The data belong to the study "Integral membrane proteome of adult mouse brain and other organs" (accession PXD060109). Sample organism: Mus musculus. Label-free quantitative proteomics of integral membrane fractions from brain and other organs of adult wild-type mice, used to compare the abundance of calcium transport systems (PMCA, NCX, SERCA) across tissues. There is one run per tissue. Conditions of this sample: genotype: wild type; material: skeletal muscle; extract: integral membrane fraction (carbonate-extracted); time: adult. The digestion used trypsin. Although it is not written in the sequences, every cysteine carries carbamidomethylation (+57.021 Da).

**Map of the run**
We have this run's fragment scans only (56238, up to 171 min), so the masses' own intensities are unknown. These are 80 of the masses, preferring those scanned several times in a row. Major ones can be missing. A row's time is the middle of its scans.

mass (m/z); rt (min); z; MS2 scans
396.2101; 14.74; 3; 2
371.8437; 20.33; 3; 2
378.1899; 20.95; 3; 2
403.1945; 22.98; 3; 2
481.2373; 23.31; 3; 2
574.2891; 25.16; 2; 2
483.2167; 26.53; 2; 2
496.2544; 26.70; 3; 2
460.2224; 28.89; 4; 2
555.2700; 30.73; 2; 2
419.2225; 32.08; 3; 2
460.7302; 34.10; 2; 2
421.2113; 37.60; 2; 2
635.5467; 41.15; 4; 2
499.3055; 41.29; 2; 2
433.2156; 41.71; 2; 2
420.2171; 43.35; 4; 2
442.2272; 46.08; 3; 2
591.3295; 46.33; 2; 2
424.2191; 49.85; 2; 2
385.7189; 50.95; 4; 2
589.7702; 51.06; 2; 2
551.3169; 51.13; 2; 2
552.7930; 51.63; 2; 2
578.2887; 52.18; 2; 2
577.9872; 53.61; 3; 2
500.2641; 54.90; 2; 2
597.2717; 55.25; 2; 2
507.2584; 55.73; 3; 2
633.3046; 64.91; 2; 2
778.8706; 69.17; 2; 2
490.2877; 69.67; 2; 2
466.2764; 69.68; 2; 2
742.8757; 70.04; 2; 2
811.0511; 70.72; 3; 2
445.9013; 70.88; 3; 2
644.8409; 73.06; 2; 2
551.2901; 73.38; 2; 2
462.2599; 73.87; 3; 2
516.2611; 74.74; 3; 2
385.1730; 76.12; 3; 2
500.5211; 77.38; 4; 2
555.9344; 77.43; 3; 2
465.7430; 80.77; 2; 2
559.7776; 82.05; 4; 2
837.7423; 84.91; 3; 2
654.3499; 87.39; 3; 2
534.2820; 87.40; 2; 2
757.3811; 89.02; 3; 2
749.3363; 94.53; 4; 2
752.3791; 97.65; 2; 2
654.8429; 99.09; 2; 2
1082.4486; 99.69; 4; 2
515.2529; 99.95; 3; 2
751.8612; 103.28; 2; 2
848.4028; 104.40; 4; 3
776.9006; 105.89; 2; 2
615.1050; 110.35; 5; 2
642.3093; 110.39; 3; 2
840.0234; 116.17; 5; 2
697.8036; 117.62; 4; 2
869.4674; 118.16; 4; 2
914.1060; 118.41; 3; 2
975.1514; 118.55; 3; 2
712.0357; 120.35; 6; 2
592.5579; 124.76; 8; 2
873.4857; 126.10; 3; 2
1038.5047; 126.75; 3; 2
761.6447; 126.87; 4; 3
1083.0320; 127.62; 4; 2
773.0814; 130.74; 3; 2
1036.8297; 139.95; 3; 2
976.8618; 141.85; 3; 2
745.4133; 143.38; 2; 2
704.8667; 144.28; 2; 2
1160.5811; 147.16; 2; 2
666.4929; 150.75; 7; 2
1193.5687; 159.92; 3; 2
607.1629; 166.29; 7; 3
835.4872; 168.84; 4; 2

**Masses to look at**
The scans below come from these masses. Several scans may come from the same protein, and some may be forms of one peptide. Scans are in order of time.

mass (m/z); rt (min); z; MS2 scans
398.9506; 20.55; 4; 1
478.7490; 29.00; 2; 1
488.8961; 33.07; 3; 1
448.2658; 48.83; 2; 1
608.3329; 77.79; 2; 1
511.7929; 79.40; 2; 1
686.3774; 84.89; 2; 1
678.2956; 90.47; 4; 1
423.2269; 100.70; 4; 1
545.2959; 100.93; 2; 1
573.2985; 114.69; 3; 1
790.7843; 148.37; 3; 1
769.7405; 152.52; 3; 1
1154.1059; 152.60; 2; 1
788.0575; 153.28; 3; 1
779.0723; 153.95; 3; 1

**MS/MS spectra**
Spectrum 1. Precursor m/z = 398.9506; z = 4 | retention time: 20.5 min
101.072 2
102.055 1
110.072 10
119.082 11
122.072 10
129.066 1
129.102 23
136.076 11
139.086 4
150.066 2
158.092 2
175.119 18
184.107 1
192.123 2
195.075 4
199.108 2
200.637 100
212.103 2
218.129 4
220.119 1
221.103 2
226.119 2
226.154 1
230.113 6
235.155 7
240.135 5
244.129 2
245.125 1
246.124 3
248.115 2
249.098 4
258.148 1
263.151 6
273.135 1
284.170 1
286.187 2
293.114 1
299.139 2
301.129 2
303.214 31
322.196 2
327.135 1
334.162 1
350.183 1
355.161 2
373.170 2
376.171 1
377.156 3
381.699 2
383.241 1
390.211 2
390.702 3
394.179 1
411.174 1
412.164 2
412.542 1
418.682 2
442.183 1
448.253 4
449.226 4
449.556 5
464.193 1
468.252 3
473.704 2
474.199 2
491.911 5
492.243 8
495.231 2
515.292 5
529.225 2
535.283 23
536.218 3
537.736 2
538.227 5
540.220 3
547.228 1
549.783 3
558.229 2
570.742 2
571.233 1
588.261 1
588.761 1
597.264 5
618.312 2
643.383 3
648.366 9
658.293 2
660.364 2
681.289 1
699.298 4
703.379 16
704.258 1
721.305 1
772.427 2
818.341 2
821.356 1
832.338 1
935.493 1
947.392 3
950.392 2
Putative peptide: TQQHYYEKDPKR
Confidence: 0.99
From: Glycogen phosphorylase, muscle form (Pygm, Q9WUB3)
Peak labels:
m/z 101.072: immonium Q
m/z 102.055: immonium E
m/z 110.072: immonium H
m/z 136.076: immonium Y
m/z 158.092: y1-NH3
m/z 175.119: y1
m/z 192.123: y3-NH3 2+
m/z 200.637: y3 2+
m/z 212.103: b2-H2O
m/z 226.154: internal PK
m/z 230.113: b2
m/z 244.129: internal KD
m/z 248.115: b4 2+
m/z 258.148: y4 2+
m/z 273.135: internal HY-CO
m/z 286.187: y2-NH3
m/z 293.114: internal YE
m/z 299.139: internal YY-CO
m/z 301.129: internal HY
m/z 303.214: y2
m/z 322.196: y5 2+
m/z 327.135: internal YY
m/z 355.161: internal EKD-H2O
m/z 373.170: internal EKD
m/z 383.241: y3-NH3
m/z 394.179: internal QQH
m/z 411.174: b6 2+
m/z 412.542: y9 3+
m/z 464.193: internal HYY
m/z 468.252: y7 2+
m/z 495.231: b4
m/z 515.292: y4
m/z 549.783: y8 2+
m/z 588.261: b9-H2O 2+
m/z 588.761: b9-H2O 2+ 13C
m/z 597.264: b9 2+
m/z 618.312: y9 2+
m/z 643.383: y5
m/z 658.293: b5
m/z 772.427: y6
m/z 821.356: b6
m/z 935.493: y7
m/z 950.392: b7

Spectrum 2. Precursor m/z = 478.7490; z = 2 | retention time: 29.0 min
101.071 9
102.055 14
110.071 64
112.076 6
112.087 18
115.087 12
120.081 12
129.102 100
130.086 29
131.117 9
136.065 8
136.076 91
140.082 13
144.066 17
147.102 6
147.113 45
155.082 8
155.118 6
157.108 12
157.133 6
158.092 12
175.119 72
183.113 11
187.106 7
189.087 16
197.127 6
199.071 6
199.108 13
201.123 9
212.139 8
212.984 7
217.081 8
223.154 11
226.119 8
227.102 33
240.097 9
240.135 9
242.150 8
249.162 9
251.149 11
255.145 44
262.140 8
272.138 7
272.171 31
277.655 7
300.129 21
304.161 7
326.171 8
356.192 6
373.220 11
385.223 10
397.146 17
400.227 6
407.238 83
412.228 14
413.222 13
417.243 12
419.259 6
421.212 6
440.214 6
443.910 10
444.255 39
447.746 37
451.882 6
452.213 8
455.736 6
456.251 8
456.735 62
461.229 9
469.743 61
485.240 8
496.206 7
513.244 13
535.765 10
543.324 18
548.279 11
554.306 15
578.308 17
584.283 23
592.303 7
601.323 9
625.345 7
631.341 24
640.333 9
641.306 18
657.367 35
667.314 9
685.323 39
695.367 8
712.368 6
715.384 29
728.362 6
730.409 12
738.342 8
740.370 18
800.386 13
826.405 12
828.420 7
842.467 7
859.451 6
Putative peptide: [+27.9949]-DRNVATPR
Confidence: 0.85
From: Glycogen phosphorylase, muscle form (Pygm, Q9WUB3) (or a close relative)
Peak labels:
m/z 112.087: immonium R-NH3
m/z 157.108: y1-H2O
m/z 158.092: y1-NH3
m/z 175.119: y1
m/z 255.145: y2-NH3
m/z 272.138: a2
m/z 272.171: y2
m/z 300.129: b2
m/z 356.192: y3-NH3
m/z 373.220: y3
m/z 397.146: b3-NH3
m/z 407.238: y7 2+
m/z 444.255: y4
m/z 469.743: parent-H2O 2+
m/z 496.206: b4-NH3
m/z 513.244: b4
m/z 543.324: y5
m/z 584.283: b5
m/z 640.333: y6-NH3
m/z 657.367: y6
m/z 667.314: b6-H2O
m/z 685.323: b6

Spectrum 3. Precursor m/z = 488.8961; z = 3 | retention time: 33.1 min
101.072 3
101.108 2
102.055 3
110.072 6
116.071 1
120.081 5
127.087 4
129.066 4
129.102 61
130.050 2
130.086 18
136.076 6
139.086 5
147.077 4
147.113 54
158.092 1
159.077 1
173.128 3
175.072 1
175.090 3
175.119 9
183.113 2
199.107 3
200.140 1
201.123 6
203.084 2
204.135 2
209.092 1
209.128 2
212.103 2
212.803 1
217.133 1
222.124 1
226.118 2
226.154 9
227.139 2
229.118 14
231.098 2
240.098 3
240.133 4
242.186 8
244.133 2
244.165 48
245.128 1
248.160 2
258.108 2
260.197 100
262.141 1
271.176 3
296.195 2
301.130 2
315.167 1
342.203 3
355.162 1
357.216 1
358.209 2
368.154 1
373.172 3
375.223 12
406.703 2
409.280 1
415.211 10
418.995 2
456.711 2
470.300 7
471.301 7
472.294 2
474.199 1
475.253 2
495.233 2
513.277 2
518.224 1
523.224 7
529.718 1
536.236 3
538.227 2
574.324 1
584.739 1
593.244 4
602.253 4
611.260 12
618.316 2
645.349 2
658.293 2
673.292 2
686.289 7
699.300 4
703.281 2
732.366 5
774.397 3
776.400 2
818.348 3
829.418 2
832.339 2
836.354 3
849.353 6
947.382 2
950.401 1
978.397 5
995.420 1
Putative peptide: [+27.9949]-TQQHYYEKDPK
Confidence: 0.85
From: Glycogen phosphorylase, muscle form (Pygm, Q9WUB3)
Peak labels:
m/z 101.072: immonium Q
m/z 101.108: immonium K
m/z 102.055: a1
m/z 110.072: immonium H
m/z 129.102: y1-H2O
m/z 130.050: b1
m/z 130.086: y1-NH3
m/z 136.076: immonium Y
m/z 147.113: y1
m/z 226.154: y2-H2O
m/z 227.139: y2-NH3
m/z 240.098: b2-H2O
m/z 244.165: y2
m/z 258.108: b2
m/z 355.162: internal EKD-H2O
m/z 368.154: b3-H2O
m/z 373.172: internal EKD
m/z 495.233: a4
m/z 523.224: b4
m/z 536.236: internal YEKD
m/z 602.253: b9-H2O 2+
m/z 611.260: b9 2+
m/z 658.293: a5
m/z 686.289: b5
m/z 849.353: b6
m/z 950.401: a7
m/z 978.397: b7

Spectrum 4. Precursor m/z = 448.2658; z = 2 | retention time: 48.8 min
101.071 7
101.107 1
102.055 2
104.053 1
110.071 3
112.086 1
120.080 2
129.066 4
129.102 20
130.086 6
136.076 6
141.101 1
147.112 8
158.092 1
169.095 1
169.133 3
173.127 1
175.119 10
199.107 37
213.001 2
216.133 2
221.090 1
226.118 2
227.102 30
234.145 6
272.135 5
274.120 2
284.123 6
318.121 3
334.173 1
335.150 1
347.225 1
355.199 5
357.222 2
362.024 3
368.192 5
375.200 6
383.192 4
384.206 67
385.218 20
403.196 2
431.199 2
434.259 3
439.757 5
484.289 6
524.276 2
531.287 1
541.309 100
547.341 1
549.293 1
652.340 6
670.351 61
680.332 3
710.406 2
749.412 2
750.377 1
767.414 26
Putative peptide: KGYLSLSK
Confidence: 0.90
From: Phosphatidylserine lipase ABHD16A (Abhd16a, Q9Z1Q2)
Peak labels:
m/z 101.107: a1
m/z 129.102: y1-H2O
m/z 130.086: y1-NH3
m/z 136.076: immonium Y
m/z 147.112: y1
m/z 169.095: b2-NH3
m/z 216.133: y2-H2O
m/z 234.145: y2
m/z 347.225: y3
m/z 434.259: y4
m/z 439.757: parent-NH3 2+
m/z 531.287: b5-H2O
m/z 547.341: y5
m/z 549.293: b5
m/z 710.406: y6
m/z 749.412: b7
m/z 767.414: y7

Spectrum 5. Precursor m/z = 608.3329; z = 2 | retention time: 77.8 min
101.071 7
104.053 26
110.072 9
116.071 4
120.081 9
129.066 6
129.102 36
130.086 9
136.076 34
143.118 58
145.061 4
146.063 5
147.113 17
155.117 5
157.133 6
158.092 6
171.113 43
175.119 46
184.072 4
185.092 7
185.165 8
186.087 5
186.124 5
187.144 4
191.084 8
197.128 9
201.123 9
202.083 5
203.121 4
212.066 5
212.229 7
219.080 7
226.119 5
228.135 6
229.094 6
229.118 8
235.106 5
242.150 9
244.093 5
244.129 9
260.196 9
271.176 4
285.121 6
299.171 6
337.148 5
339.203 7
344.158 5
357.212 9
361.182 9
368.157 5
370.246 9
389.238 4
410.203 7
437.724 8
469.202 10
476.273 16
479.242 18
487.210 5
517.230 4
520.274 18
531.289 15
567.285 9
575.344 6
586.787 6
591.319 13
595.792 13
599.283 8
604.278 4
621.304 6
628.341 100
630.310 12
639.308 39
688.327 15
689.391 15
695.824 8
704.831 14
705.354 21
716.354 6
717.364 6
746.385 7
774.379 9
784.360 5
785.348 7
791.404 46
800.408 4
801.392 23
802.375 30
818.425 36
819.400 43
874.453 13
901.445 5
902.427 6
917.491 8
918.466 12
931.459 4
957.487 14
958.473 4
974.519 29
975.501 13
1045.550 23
Putative peptide: GLAGVENVSELK
Confidence: 0.99
From: Glycogen phosphorylase, muscle form (Pygm, Q9WUB3)
Peak labels:
m/z 129.102: y1-H2O
m/z 130.086: y1-NH3
m/z 143.118: a2
m/z 147.113: y1
m/z 171.113: b2
m/z 228.135: internal AGV
m/z 242.150: b3
m/z 260.196: y2
m/z 271.176: a4
m/z 299.171: b4
m/z 389.238: y3
m/z 476.273: y4
m/z 479.242: y9-NH3 2+
m/z 575.344: y5
m/z 689.391: y6
m/z 800.408: y7-H2O
m/z 801.392: y7-NH3
m/z 818.425: y7
m/z 917.491: y8
m/z 957.487: y9-NH3
m/z 974.519: y9
m/z 1045.550: y10

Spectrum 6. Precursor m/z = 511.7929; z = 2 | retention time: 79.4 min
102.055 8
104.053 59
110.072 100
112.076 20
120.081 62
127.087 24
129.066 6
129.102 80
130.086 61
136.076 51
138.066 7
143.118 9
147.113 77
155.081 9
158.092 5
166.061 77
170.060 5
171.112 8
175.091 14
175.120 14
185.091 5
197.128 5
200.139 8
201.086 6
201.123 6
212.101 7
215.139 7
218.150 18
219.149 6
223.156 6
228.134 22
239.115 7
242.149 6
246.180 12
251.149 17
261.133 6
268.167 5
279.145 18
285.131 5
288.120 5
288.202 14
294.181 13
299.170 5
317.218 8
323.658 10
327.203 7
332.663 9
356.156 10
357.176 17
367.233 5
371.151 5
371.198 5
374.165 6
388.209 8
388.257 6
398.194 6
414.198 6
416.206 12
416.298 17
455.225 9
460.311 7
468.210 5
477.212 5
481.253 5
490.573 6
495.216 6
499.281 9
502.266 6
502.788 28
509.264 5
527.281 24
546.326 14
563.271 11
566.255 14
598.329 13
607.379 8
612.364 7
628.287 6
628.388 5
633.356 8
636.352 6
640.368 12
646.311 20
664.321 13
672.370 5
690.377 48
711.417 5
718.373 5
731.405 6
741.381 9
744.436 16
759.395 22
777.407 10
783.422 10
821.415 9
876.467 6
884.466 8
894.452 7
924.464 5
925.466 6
Putative peptide: [+27.9949]-HLHFTLVK
Confidence: 0.85
From: Glycogen phosphorylase, muscle form (Pygm, Q9WUB3) (or a close relative)
Peak labels:
m/z 110.072: immonium H
m/z 120.081: immonium F
m/z 129.102: y1-H2O
m/z 130.086: y1-NH3
m/z 138.066: a1
m/z 147.113: y1
m/z 166.061: b1
m/z 197.128: internal TL-H2O
m/z 215.139: internal TL
m/z 246.180: y2
m/z 251.149: a2
m/z 261.133: b2-H2O
m/z 279.145: b2
m/z 323.658: b5-H2O 2+
m/z 332.663: b5 2+
m/z 388.209: a3
m/z 398.194: b3-H2O
m/z 416.206: b3
m/z 460.311: y4
m/z 502.788: parent-H2O 2+
m/z 563.271: b4
m/z 607.379: y5
m/z 646.311: b5-H2O
m/z 664.321: b5
m/z 744.436: y6
m/z 759.395: b6-H2O
m/z 777.407: b6
m/z 876.467: b7

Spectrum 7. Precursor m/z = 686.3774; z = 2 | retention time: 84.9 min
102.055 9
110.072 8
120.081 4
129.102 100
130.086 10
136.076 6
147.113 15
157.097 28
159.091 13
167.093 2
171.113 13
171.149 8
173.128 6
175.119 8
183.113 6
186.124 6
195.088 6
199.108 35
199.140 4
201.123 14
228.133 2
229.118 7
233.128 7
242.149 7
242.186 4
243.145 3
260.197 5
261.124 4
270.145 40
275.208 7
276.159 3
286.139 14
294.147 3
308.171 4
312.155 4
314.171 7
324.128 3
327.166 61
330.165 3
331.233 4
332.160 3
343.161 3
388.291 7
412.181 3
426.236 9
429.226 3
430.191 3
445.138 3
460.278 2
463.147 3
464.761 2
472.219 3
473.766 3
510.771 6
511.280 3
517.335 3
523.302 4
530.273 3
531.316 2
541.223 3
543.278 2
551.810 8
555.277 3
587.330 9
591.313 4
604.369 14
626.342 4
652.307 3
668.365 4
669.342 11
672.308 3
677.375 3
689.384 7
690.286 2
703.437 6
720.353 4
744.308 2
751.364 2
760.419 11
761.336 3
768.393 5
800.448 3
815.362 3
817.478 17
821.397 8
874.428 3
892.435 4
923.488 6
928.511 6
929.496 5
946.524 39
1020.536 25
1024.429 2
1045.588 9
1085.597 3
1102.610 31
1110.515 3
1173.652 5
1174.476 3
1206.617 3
Putative peptide: [+27.9949]-GLAGVENVSELKK
Confidence: 0.90
From: Glycogen phosphorylase, muscle form (Pygm, Q9WUB3)
Peak labels:
m/z 102.055: immonium E
m/z 129.102: y1-H2O
m/z 130.086: y1-NH3
m/z 147.113: y1
m/z 157.097: internal GV
m/z 171.113: a2
m/z 199.108: b2
m/z 201.123: internal VE-CO
m/z 228.133: internal AGV
m/z 229.118: internal VE
m/z 242.149: a3
m/z 242.186: internal LK
m/z 270.145: b3
m/z 275.208: y2
m/z 286.139: internal GVE
m/z 312.155: internal SEL-H2O
m/z 327.166: b4
m/z 330.165: internal SEL
m/z 343.161: internal VEN
m/z 388.291: y3
m/z 426.236: b5
m/z 430.191: internal ENVS
m/z 464.761: y8-H2O 2+
m/z 473.766: y8 2+
m/z 517.335: y4
m/z 523.302: y9 2+
m/z 551.810: y10 2+
m/z 555.277: b6
m/z 587.330: y11 2+
m/z 604.369: y5
m/z 677.375: parent-H2O 2+
m/z 703.437: y6
m/z 751.364: b8-NH3
m/z 768.393: b8
m/z 800.448: y7-NH3
m/z 817.478: y7
m/z 928.511: y8-H2O
m/z 929.496: y8-NH3
m/z 946.524: y8
m/z 1045.588: y9
m/z 1085.597: y10-NH3
m/z 1102.610: y10
m/z 1173.652: y11

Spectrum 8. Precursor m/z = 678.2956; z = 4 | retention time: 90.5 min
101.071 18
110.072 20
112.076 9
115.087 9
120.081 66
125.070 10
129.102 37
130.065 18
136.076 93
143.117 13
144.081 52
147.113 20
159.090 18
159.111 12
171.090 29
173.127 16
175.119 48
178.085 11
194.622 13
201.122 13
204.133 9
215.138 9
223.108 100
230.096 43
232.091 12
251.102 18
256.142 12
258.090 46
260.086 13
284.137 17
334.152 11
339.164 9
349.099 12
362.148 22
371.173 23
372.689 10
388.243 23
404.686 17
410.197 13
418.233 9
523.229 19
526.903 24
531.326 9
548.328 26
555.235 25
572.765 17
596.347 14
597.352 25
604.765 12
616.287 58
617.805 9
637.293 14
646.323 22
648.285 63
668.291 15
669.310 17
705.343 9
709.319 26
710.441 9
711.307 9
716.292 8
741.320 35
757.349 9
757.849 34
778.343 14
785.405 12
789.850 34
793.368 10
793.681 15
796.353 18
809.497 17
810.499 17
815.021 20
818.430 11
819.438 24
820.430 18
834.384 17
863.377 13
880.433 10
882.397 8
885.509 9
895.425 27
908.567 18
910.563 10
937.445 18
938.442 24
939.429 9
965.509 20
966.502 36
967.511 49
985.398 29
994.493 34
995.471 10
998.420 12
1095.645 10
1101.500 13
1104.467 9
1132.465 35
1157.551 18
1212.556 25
Putative peptide: SYQAEHGPDFPWSVGEDM[+15.9949]SADGRR
Confidence: 0.99
From: Phosphatidylserine lipase ABHD16A (Abhd16a, Q9Z1Q2)
Peak labels:
m/z 101.071: immonium Q
m/z 110.072: immonium H
m/z 120.081: immonium F
m/z 136.076: immonium Y
m/z 159.090: immonium W
m/z 175.119: y1
m/z 194.622: y3 2+
m/z 223.108: a2
m/z 251.102: b2
m/z 371.173: internal PWS
m/z 372.689: y7-CH4SO 2+
m/z 388.243: y3
m/z 404.686: y7 2+
m/z 526.903: y14 3+
m/z 555.235: y10 2+
m/z 604.765: y11 2+
m/z 616.287: y12-CH4SO 2+
m/z 648.285: y12 2+
m/z 709.319: y13-CH4SO 2+
m/z 711.307: y19 3+
m/z 716.292: b6
m/z 741.320: y13 2+
m/z 757.849: y14-CH4SO 2+
m/z 789.850: y14 2+
m/z 863.377: y15 2+
m/z 985.398: b9
m/z 1104.467: b20 2+
m/z 1132.465: b10

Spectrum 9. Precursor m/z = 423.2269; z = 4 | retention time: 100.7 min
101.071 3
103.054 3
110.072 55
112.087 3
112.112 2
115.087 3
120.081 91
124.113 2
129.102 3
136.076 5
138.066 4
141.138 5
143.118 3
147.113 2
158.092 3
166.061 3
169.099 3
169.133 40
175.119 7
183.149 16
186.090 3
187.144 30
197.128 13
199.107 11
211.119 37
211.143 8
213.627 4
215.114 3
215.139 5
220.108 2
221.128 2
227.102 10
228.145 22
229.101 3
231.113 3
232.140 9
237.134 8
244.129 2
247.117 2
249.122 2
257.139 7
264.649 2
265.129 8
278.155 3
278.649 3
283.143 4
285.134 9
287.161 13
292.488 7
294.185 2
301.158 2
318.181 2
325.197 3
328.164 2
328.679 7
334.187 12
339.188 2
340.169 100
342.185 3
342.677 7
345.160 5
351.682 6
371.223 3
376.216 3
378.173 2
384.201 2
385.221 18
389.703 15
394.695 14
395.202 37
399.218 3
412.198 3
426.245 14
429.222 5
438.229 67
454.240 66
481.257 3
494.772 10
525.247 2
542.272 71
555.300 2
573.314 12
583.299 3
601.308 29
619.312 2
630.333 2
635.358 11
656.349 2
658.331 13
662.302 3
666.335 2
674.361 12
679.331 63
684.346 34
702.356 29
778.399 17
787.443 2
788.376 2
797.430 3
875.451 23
Putative peptide: ARPEFTLPVHFYGR
Confidence: 0.99
From: Glycogen phosphorylase, muscle form (Pygm, Q9WUB3)
Peak labels:
m/z 110.072: immonium H
m/z 112.087: immonium R-NH3
m/z 120.081: immonium F
m/z 136.076: immonium Y
m/z 158.092: y1-NH3
m/z 169.133: internal PV-CO
m/z 175.119: y1
m/z 183.149: internal LP-CO
m/z 187.144: internal TL-CO
m/z 197.128: internal PV
m/z 199.107: internal PE-CO
m/z 211.119: b2-NH3
m/z 211.143: internal LP
m/z 215.114: y2-NH3
m/z 215.139: internal TL
m/z 221.128: internal FT-CO
m/z 227.102: internal PE
m/z 228.145: b2
m/z 231.113: internal FT-H2O
m/z 232.140: y2
m/z 237.134: internal VH
m/z 249.122: internal FT
m/z 257.139: internal HF-CO
m/z 285.134: internal HF
m/z 292.488: y7 3+
m/z 301.158: b5 2+
m/z 325.197: b3
m/z 334.187: internal PVH
m/z 340.169: y5 2+
m/z 342.677: b6-H2O 2+
m/z 351.682: b6 2+
m/z 378.173: y3-NH3
m/z 384.201: internal VHF
m/z 389.703: y6 2+
m/z 395.202: y3
m/z 399.218: b7-H2O 2+
m/z 426.245: a4
m/z 438.229: y7 2+
m/z 454.240: b4
m/z 481.257: internal PVHF
m/z 494.772: y8 2+
m/z 525.247: y4-NH3
m/z 542.272: y4
m/z 573.314: a5
m/z 583.299: b5-H2O
m/z 601.308: b5
m/z 662.302: y5-NH3
m/z 674.361: a6
m/z 679.331: y5
m/z 684.346: b6-H2O
m/z 702.356: b6
m/z 778.399: y6
m/z 797.430: b7-H2O
m/z 875.451: y7

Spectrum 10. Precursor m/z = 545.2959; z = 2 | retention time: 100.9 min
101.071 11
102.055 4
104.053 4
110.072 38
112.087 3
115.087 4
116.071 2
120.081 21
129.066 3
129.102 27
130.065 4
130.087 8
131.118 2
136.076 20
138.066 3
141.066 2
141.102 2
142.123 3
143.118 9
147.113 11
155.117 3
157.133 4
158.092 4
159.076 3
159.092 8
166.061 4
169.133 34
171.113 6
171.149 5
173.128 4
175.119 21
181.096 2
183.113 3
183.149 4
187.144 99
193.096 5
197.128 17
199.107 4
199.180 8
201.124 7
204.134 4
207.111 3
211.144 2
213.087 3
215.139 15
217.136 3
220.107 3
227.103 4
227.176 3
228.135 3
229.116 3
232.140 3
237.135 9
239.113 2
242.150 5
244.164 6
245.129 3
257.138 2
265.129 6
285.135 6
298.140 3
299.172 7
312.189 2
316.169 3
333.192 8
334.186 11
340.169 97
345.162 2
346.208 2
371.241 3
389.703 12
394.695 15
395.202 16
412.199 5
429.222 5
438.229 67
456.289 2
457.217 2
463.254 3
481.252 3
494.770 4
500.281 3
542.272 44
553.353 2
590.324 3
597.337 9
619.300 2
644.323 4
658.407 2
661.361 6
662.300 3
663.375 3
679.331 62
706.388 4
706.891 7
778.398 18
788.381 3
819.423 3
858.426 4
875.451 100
Against scan 9, the neutral mass is about 600.30 Da lighter. The peaks in common include scan 9's y4, y5, y5 2+, y6, y6 2+, y7, y7 2+ and y8 2+.
Putative peptide: TLPVHFYGR
Confidence: 0.99
From: Glycogen phosphorylase, muscle form (Pygm, Q9WUB3)
Peak labels:
m/z 110.072: immonium H
m/z 112.087: immonium R-NH3
m/z 120.081: immonium F
m/z 136.076: immonium Y
m/z 158.092: y1-NH3
m/z 175.119: y1
m/z 183.149: internal LP-CO
m/z 187.144: a2
m/z 197.128: b2-H2O
m/z 211.144: internal LP
m/z 215.139: b2
m/z 232.140: y2
m/z 237.135: internal VH
m/z 257.138: internal HF-CO
m/z 285.135: internal HF
m/z 312.189: b3
m/z 334.186: internal PVH
m/z 340.169: y5 2+
m/z 389.703: y6 2+
m/z 395.202: y3
m/z 438.229: y7 2+
m/z 481.252: internal PVHF
m/z 494.770: y8 2+
m/z 542.272: y4
m/z 644.323: internal PVHFY
m/z 662.300: y5-NH3
m/z 679.331: y5
m/z 778.398: y6
m/z 858.426: y7-NH3
m/z 875.451: y7

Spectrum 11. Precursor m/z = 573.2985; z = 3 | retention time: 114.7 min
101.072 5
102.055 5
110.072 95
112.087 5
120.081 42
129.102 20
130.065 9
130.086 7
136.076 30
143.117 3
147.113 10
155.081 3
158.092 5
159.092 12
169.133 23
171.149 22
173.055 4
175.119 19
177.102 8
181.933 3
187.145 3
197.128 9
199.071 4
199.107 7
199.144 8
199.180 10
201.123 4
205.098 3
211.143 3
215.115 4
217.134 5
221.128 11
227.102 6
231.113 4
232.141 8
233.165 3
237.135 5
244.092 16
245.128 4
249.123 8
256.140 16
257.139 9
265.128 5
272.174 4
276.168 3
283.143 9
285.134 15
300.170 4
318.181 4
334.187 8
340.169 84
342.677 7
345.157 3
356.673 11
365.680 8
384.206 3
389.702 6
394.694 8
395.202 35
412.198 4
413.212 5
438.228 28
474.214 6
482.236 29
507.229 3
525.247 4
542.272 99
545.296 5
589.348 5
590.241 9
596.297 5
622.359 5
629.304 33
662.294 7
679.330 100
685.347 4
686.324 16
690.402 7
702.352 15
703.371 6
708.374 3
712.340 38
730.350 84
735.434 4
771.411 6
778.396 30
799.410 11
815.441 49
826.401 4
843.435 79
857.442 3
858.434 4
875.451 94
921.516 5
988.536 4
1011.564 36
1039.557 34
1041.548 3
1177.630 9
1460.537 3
Compared with scan 9, this peptide measures about 28.00 Da heavier. Shared peaks include scan 9's y3, y4, y5, y5 2+, y6, y6 2+, y7 and y7 2+. Shifted by that mass, divided by the ion's charge: scan 9's b2 to 256.140, b4 to 482.236, b5 to 629.304, b6 to 730.350, b6 2+ to 365.680.
Putative peptide: [+27.9949]-ARPEFTLPVHFYGR
Confidence: 0.80
From: Glycogen phosphorylase, muscle form (Pygm, Q9WUB3), if the peptide is right
Peak labels:
m/z 102.055: immonium E
m/z 110.072: immonium H
m/z 112.087: immonium R-NH3
m/z 120.081: immonium F
m/z 136.076: immonium Y
m/z 158.092: y1-NH3
m/z 169.133: internal PV-CO
m/z 175.119: y1
m/z 177.102: b3 2+
m/z 197.128: internal PV
m/z 199.107: internal PE-CO
m/z 211.143: internal LP
m/z 215.115: y2-NH3
m/z 221.128: internal FT-CO
m/z 227.102: internal PE
m/z 231.113: internal FT-H2O
m/z 232.141: y2
m/z 237.135: internal VH
m/z 249.123: internal FT
m/z 256.140: b2
m/z 257.139: internal HF-CO
m/z 285.134: internal HF
m/z 334.187: internal PVH
m/z 340.169: y5 2+
m/z 356.673: b6-H2O 2+
m/z 365.680: b6 2+
m/z 389.702: y6 2+
m/z 395.202: y3
m/z 413.212: b7-H2O 2+
m/z 438.228: y7 2+
m/z 482.236: b4
m/z 525.247: y4-NH3
m/z 542.272: y4
m/z 545.296: y9 2+
m/z 629.304: b5
m/z 679.330: y5
m/z 702.352: a6
m/z 712.340: b6-H2O
m/z 730.350: b6
m/z 778.396: y6
m/z 815.441: a7
m/z 826.401: b7-NH3
m/z 843.435: b7
m/z 875.451: y7
m/z 988.536: y8
m/z 1011.564: a9
m/z 1039.557: b9

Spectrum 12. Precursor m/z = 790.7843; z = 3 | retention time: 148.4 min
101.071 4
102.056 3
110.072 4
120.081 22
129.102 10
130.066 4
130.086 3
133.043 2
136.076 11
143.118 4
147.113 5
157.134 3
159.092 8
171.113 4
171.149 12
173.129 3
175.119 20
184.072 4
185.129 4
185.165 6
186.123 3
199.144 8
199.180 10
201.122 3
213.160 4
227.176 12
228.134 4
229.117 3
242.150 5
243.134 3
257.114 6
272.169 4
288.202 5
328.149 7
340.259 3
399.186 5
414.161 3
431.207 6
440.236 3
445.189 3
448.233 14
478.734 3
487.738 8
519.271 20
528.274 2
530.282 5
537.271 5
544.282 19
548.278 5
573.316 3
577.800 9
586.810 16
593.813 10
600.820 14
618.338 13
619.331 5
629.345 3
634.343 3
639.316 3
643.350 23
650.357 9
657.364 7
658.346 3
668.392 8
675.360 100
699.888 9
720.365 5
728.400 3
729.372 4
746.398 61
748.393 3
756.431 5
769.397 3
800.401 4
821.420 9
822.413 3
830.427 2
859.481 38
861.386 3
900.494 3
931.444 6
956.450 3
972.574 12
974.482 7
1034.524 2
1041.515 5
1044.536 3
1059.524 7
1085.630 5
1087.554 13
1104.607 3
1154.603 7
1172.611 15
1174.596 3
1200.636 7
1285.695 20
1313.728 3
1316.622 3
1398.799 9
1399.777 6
Putative peptide: VVPFSHYAGTLLLLLAGVACLR
Confidence: 0.99
From: Phosphatidylserine lipase ABHD16A (Abhd16a, Q9Z1Q2)
Peak labels:
m/z 110.072: immonium H
m/z 120.081: immonium F
m/z 133.043: immonium C(cam)
m/z 136.076: immonium Y
m/z 143.118: internal VA-CO
m/z 157.134: internal LA-CO
m/z 171.113: internal VA
m/z 171.149: a2
m/z 175.119: y1
m/z 185.129: internal LA
m/z 199.144: b2
m/z 199.180: internal LL-CO
m/z 227.176: internal LL
m/z 228.134: internal AGV
m/z 242.150: internal LAG
m/z 288.202: y2
m/z 340.259: internal LLL
m/z 431.207: y3-NH3
m/z 448.233: y3
m/z 519.271: y4
m/z 577.800: b11-H2O 2+
m/z 586.810: b11 2+
m/z 618.338: y5
m/z 634.343: b12-H2O 2+
m/z 643.350: b12 2+
m/z 675.360: y6
m/z 699.888: b13 2+
m/z 729.372: y7-NH3
m/z 746.398: y7
m/z 756.431: b14 2+
m/z 830.427: b7
m/z 859.481: y8
m/z 972.574: y9
m/z 1041.515: b10-H2O
m/z 1059.524: b10
m/z 1154.603: b11-H2O
m/z 1172.611: b11
m/z 1285.695: b12

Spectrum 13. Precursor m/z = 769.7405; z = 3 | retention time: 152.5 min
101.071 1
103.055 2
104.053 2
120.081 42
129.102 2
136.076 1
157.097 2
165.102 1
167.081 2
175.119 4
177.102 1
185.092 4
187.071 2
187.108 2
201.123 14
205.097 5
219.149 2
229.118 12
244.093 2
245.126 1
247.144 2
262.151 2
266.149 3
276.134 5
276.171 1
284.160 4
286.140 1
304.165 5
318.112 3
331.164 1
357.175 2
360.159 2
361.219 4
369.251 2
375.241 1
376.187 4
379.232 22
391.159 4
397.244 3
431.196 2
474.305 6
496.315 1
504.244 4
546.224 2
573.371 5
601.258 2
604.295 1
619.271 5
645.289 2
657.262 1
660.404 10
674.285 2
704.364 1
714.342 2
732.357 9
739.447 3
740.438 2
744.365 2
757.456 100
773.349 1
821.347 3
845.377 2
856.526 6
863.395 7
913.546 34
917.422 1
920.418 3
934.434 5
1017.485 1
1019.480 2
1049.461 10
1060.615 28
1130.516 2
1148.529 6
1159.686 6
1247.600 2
Putative peptide: DLFQDLMADVVFGVPSVIVSR
Confidence: 0.99
From: Carboxylesterase 1D (Ces1d, Q8VCT4)
Peak labels:
m/z 101.071: immonium Q
m/z 104.053: immonium M
m/z 120.081: immonium F
m/z 129.102: internal GV-CO
m/z 157.097: internal GV
m/z 167.081: internal PS-H2O
m/z 175.119: y1
m/z 177.102: internal FG-CO
m/z 185.092: internal PS
m/z 187.071: internal AD
m/z 187.108: internal SV
m/z 201.123: a2
m/z 205.097: internal FG
m/z 219.149: internal VF-CO
m/z 229.118: b2
m/z 244.093: internal QD
m/z 245.126: y2-NH3
m/z 247.144: internal VF
m/z 262.151: y2
m/z 266.149: internal VPS-H2O
m/z 276.134: internal FQ
m/z 284.160: internal VPS
m/z 286.140: internal ADV
m/z 304.165: internal VFG
m/z 318.112: internal MAD
m/z 357.175: internal QDL
m/z 360.159: internal DLM
m/z 361.219: y3
m/z 376.187: b3
m/z 379.232: y7 2+
m/z 391.159: internal FQD
m/z 397.244: internal PSVI
m/z 431.196: internal DLMA
m/z 474.305: y4
m/z 496.315: internal PSVIV
m/z 504.244: b4
m/z 573.371: y5
m/z 601.258: b5-H2O
m/z 619.271: b5
m/z 660.404: y6
m/z 704.364: a6
m/z 714.342: b6-H2O
m/z 732.357: b6
m/z 739.447: y7-H2O
m/z 757.456: y7
m/z 856.526: y8
m/z 863.395: b7
m/z 913.546: y9
m/z 934.434: b8
m/z 1049.461: b9
m/z 1060.615: y10
m/z 1130.516: b10-H2O
m/z 1148.529: b10
m/z 1159.686: y11
m/z 1247.600: b11

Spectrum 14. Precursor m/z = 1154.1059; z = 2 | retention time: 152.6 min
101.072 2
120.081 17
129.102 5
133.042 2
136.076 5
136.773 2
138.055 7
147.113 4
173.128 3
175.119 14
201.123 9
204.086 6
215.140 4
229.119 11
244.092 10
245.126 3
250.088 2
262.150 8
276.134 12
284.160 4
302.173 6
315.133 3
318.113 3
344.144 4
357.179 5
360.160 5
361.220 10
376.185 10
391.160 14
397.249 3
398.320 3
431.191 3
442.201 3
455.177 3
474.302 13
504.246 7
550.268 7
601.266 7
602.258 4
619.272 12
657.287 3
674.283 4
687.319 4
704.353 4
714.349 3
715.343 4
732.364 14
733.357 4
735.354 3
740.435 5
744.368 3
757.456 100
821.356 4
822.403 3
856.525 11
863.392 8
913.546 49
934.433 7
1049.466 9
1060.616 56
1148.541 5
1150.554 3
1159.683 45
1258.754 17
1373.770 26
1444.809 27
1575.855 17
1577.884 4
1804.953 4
The same neutral mass as scan 13, at another charge and at about the same time. Recurring here: that scan's y2, y3, y4, y7, y8, y9, y10 and y11.
Putative peptide: DLFQDLMADVVFGVPSVIVSR
Confidence: 0.99
From: Carboxylesterase 1D (Ces1d, Q8VCT4)
Peak labels:
m/z 101.072: immonium Q
m/z 120.081: immonium F
m/z 175.119: y1
m/z 201.123: a2
m/z 229.119: b2
m/z 244.092: internal QD
m/z 245.126: y2-NH3
m/z 262.150: y2
m/z 276.134: internal FQ
m/z 284.160: internal VPS
m/z 318.113: internal MAD
m/z 357.179: internal QDL
m/z 360.160: internal DLM
m/z 361.220: y3
m/z 376.185: b3
m/z 391.160: internal FQD
m/z 474.302: y4
m/z 504.246: b4
m/z 601.266: b5-H2O
m/z 619.272: b5
m/z 714.349: b6-H2O
m/z 732.364: b6
m/z 740.435: y7-NH3
m/z 757.456: y7
m/z 856.525: y8
m/z 863.392: b7
m/z 913.546: y9
m/z 934.433: b8
m/z 1049.466: b9
m/z 1060.616: y10
m/z 1148.541: b10
m/z 1159.683: y11
m/z 1258.754: y12
m/z 1373.770: y13
m/z 1444.809: y14
m/z 1575.855: y15

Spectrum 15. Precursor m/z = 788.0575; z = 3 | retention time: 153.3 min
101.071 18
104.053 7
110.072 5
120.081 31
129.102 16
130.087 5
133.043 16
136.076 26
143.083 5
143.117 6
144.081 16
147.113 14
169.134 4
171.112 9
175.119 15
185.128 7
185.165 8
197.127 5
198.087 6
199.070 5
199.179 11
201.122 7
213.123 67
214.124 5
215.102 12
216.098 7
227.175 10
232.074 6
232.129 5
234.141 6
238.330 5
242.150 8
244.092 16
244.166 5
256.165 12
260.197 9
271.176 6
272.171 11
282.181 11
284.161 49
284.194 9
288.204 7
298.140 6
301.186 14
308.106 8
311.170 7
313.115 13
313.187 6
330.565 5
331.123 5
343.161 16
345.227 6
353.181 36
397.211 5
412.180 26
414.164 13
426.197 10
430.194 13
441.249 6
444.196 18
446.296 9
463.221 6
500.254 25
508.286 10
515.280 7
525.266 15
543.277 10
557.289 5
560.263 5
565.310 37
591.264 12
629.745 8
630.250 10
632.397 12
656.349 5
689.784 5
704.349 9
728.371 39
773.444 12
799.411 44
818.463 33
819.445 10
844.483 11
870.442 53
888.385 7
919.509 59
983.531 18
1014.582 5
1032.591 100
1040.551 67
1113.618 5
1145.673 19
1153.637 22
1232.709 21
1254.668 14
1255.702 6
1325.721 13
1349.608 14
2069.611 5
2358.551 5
Putative peptide: [+27.9949]-LAACFLDSMATLGLAAYGYGIR
Confidence: 0.90
From: Glycogen phosphorylase, muscle form (Pygm, Q9WUB3) (or a close relative)
Peak labels:
m/z 104.053: immonium M
m/z 120.081: immonium F
m/z 133.043: immonium C(cam)
m/z 136.076: immonium Y
m/z 175.119: y1
m/z 185.128: a2
m/z 213.123: b2
m/z 242.150: internal GLA
m/z 256.165: a3
m/z 271.176: y2-NH3
m/z 284.161: b3
m/z 288.204: y2
m/z 313.187: internal GLAA
m/z 345.227: y3
m/z 444.196: b4
m/z 463.221: internal FLDS
m/z 508.286: y4
m/z 565.310: y5
m/z 591.264: b5
m/z 704.349: b6
m/z 728.371: y6
m/z 799.411: y7
m/z 870.442: y8
m/z 888.385: b8-H2O
m/z 983.531: y9
m/z 1040.551: y10
m/z 1153.637: y11
m/z 1254.668: y12
m/z 1325.721: y13

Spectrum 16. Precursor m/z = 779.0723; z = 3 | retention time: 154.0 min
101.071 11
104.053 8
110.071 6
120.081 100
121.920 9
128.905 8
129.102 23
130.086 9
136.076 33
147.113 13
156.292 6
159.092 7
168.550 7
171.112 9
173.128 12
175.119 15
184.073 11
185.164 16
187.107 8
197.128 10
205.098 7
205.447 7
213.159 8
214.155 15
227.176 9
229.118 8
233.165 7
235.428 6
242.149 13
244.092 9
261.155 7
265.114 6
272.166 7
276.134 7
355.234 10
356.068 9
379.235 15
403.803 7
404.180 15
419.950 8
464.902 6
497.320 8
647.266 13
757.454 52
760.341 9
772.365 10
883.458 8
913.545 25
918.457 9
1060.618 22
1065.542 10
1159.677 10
Putative peptide: [+27.9949]-DLFQDLMADVVFGVPSVIVSR
Confidence: 0.30
From: Carboxylesterase 1D (Ces1d, Q8VCT4), if the peptide is right
Peak labels:
m/z 101.071: immonium Q
m/z 104.053: immonium M
m/z 120.081: immonium F
m/z 175.119: y1
m/z 185.164: internal VI-CO
m/z 187.107: internal SV
m/z 197.128: internal VP
m/z 205.098: internal FG
m/z 213.159: internal VI
m/z 229.118: a2
m/z 244.092: internal QD
m/z 276.134: internal FQ
m/z 379.235: y7 2+
m/z 404.180: b3
m/z 647.266: b5
m/z 757.454: y7
m/z 760.341: b6
m/z 913.545: y9
m/z 1060.618: y10
m/z 1159.677: y11

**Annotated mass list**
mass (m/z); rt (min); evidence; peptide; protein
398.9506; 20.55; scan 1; TQQHYYEKDPKR; Pygm
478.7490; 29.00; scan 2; [+27.9949]-DRNVATPR; Pygm (or a close relative)
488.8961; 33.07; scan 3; [+27.9949]-TQQHYYEKDPK; Pygm
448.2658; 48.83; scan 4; KGYLSLSK; Abhd16a
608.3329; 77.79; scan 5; GLAGVENVSELK; Pygm
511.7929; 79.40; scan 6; [+27.9949]-HLHFTLVK; Pygm (or a close relative)
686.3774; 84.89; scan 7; [+27.9949]-GLAGVENVSELKK; Pygm
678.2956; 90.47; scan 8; SYQAEHGPDFPWSVGEDM[+15.9949]SADGRR; Abhd16a
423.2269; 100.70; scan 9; ARPEFTLPVHFYGR; Pygm
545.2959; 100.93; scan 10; TLPVHFYGR; Pygm
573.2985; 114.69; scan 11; [+27.9949]-ARPEFTLPVHFYGR (uncertain); Pygm, if the peptide is right
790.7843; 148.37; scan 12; VVPFSHYAGTLLLLLAGVACLR; Abhd16a
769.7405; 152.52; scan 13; DLFQDLMADVVFGVPSVIVSR; Ces1d
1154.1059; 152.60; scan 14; DLFQDLMADVVFGVPSVIVSR; Ces1d
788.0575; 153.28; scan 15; [+27.9949]-LAACFLDSMATLGLAAYGYGIR; Pygm (or a close relative)
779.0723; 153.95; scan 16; [+27.9949]-DLFQDLMADVVFGVPSVIVSR (only a guess); Ces1d, if the peptide is right

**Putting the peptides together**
- Scans 1, 2, 3, 5, 6, 7, 9, 10 and 15: 9 peptides of Glycogen phosphorylase, muscle form (Pygm, Q9WUB3). These scans cover residues 18-30, 35-50, 71-82, 140-161 and 193-206 of its 842 residues. 3 of the peptides could also come from a close relative. Scan 11 may belong here too.
- Scans 4, 8 and 12: 3 peptides of Phosphatidylserine lipase ABHD16A (Abhd16a, Q9Z1Q2). These scans cover residues 85-114 and 502-525 of its 558 residues.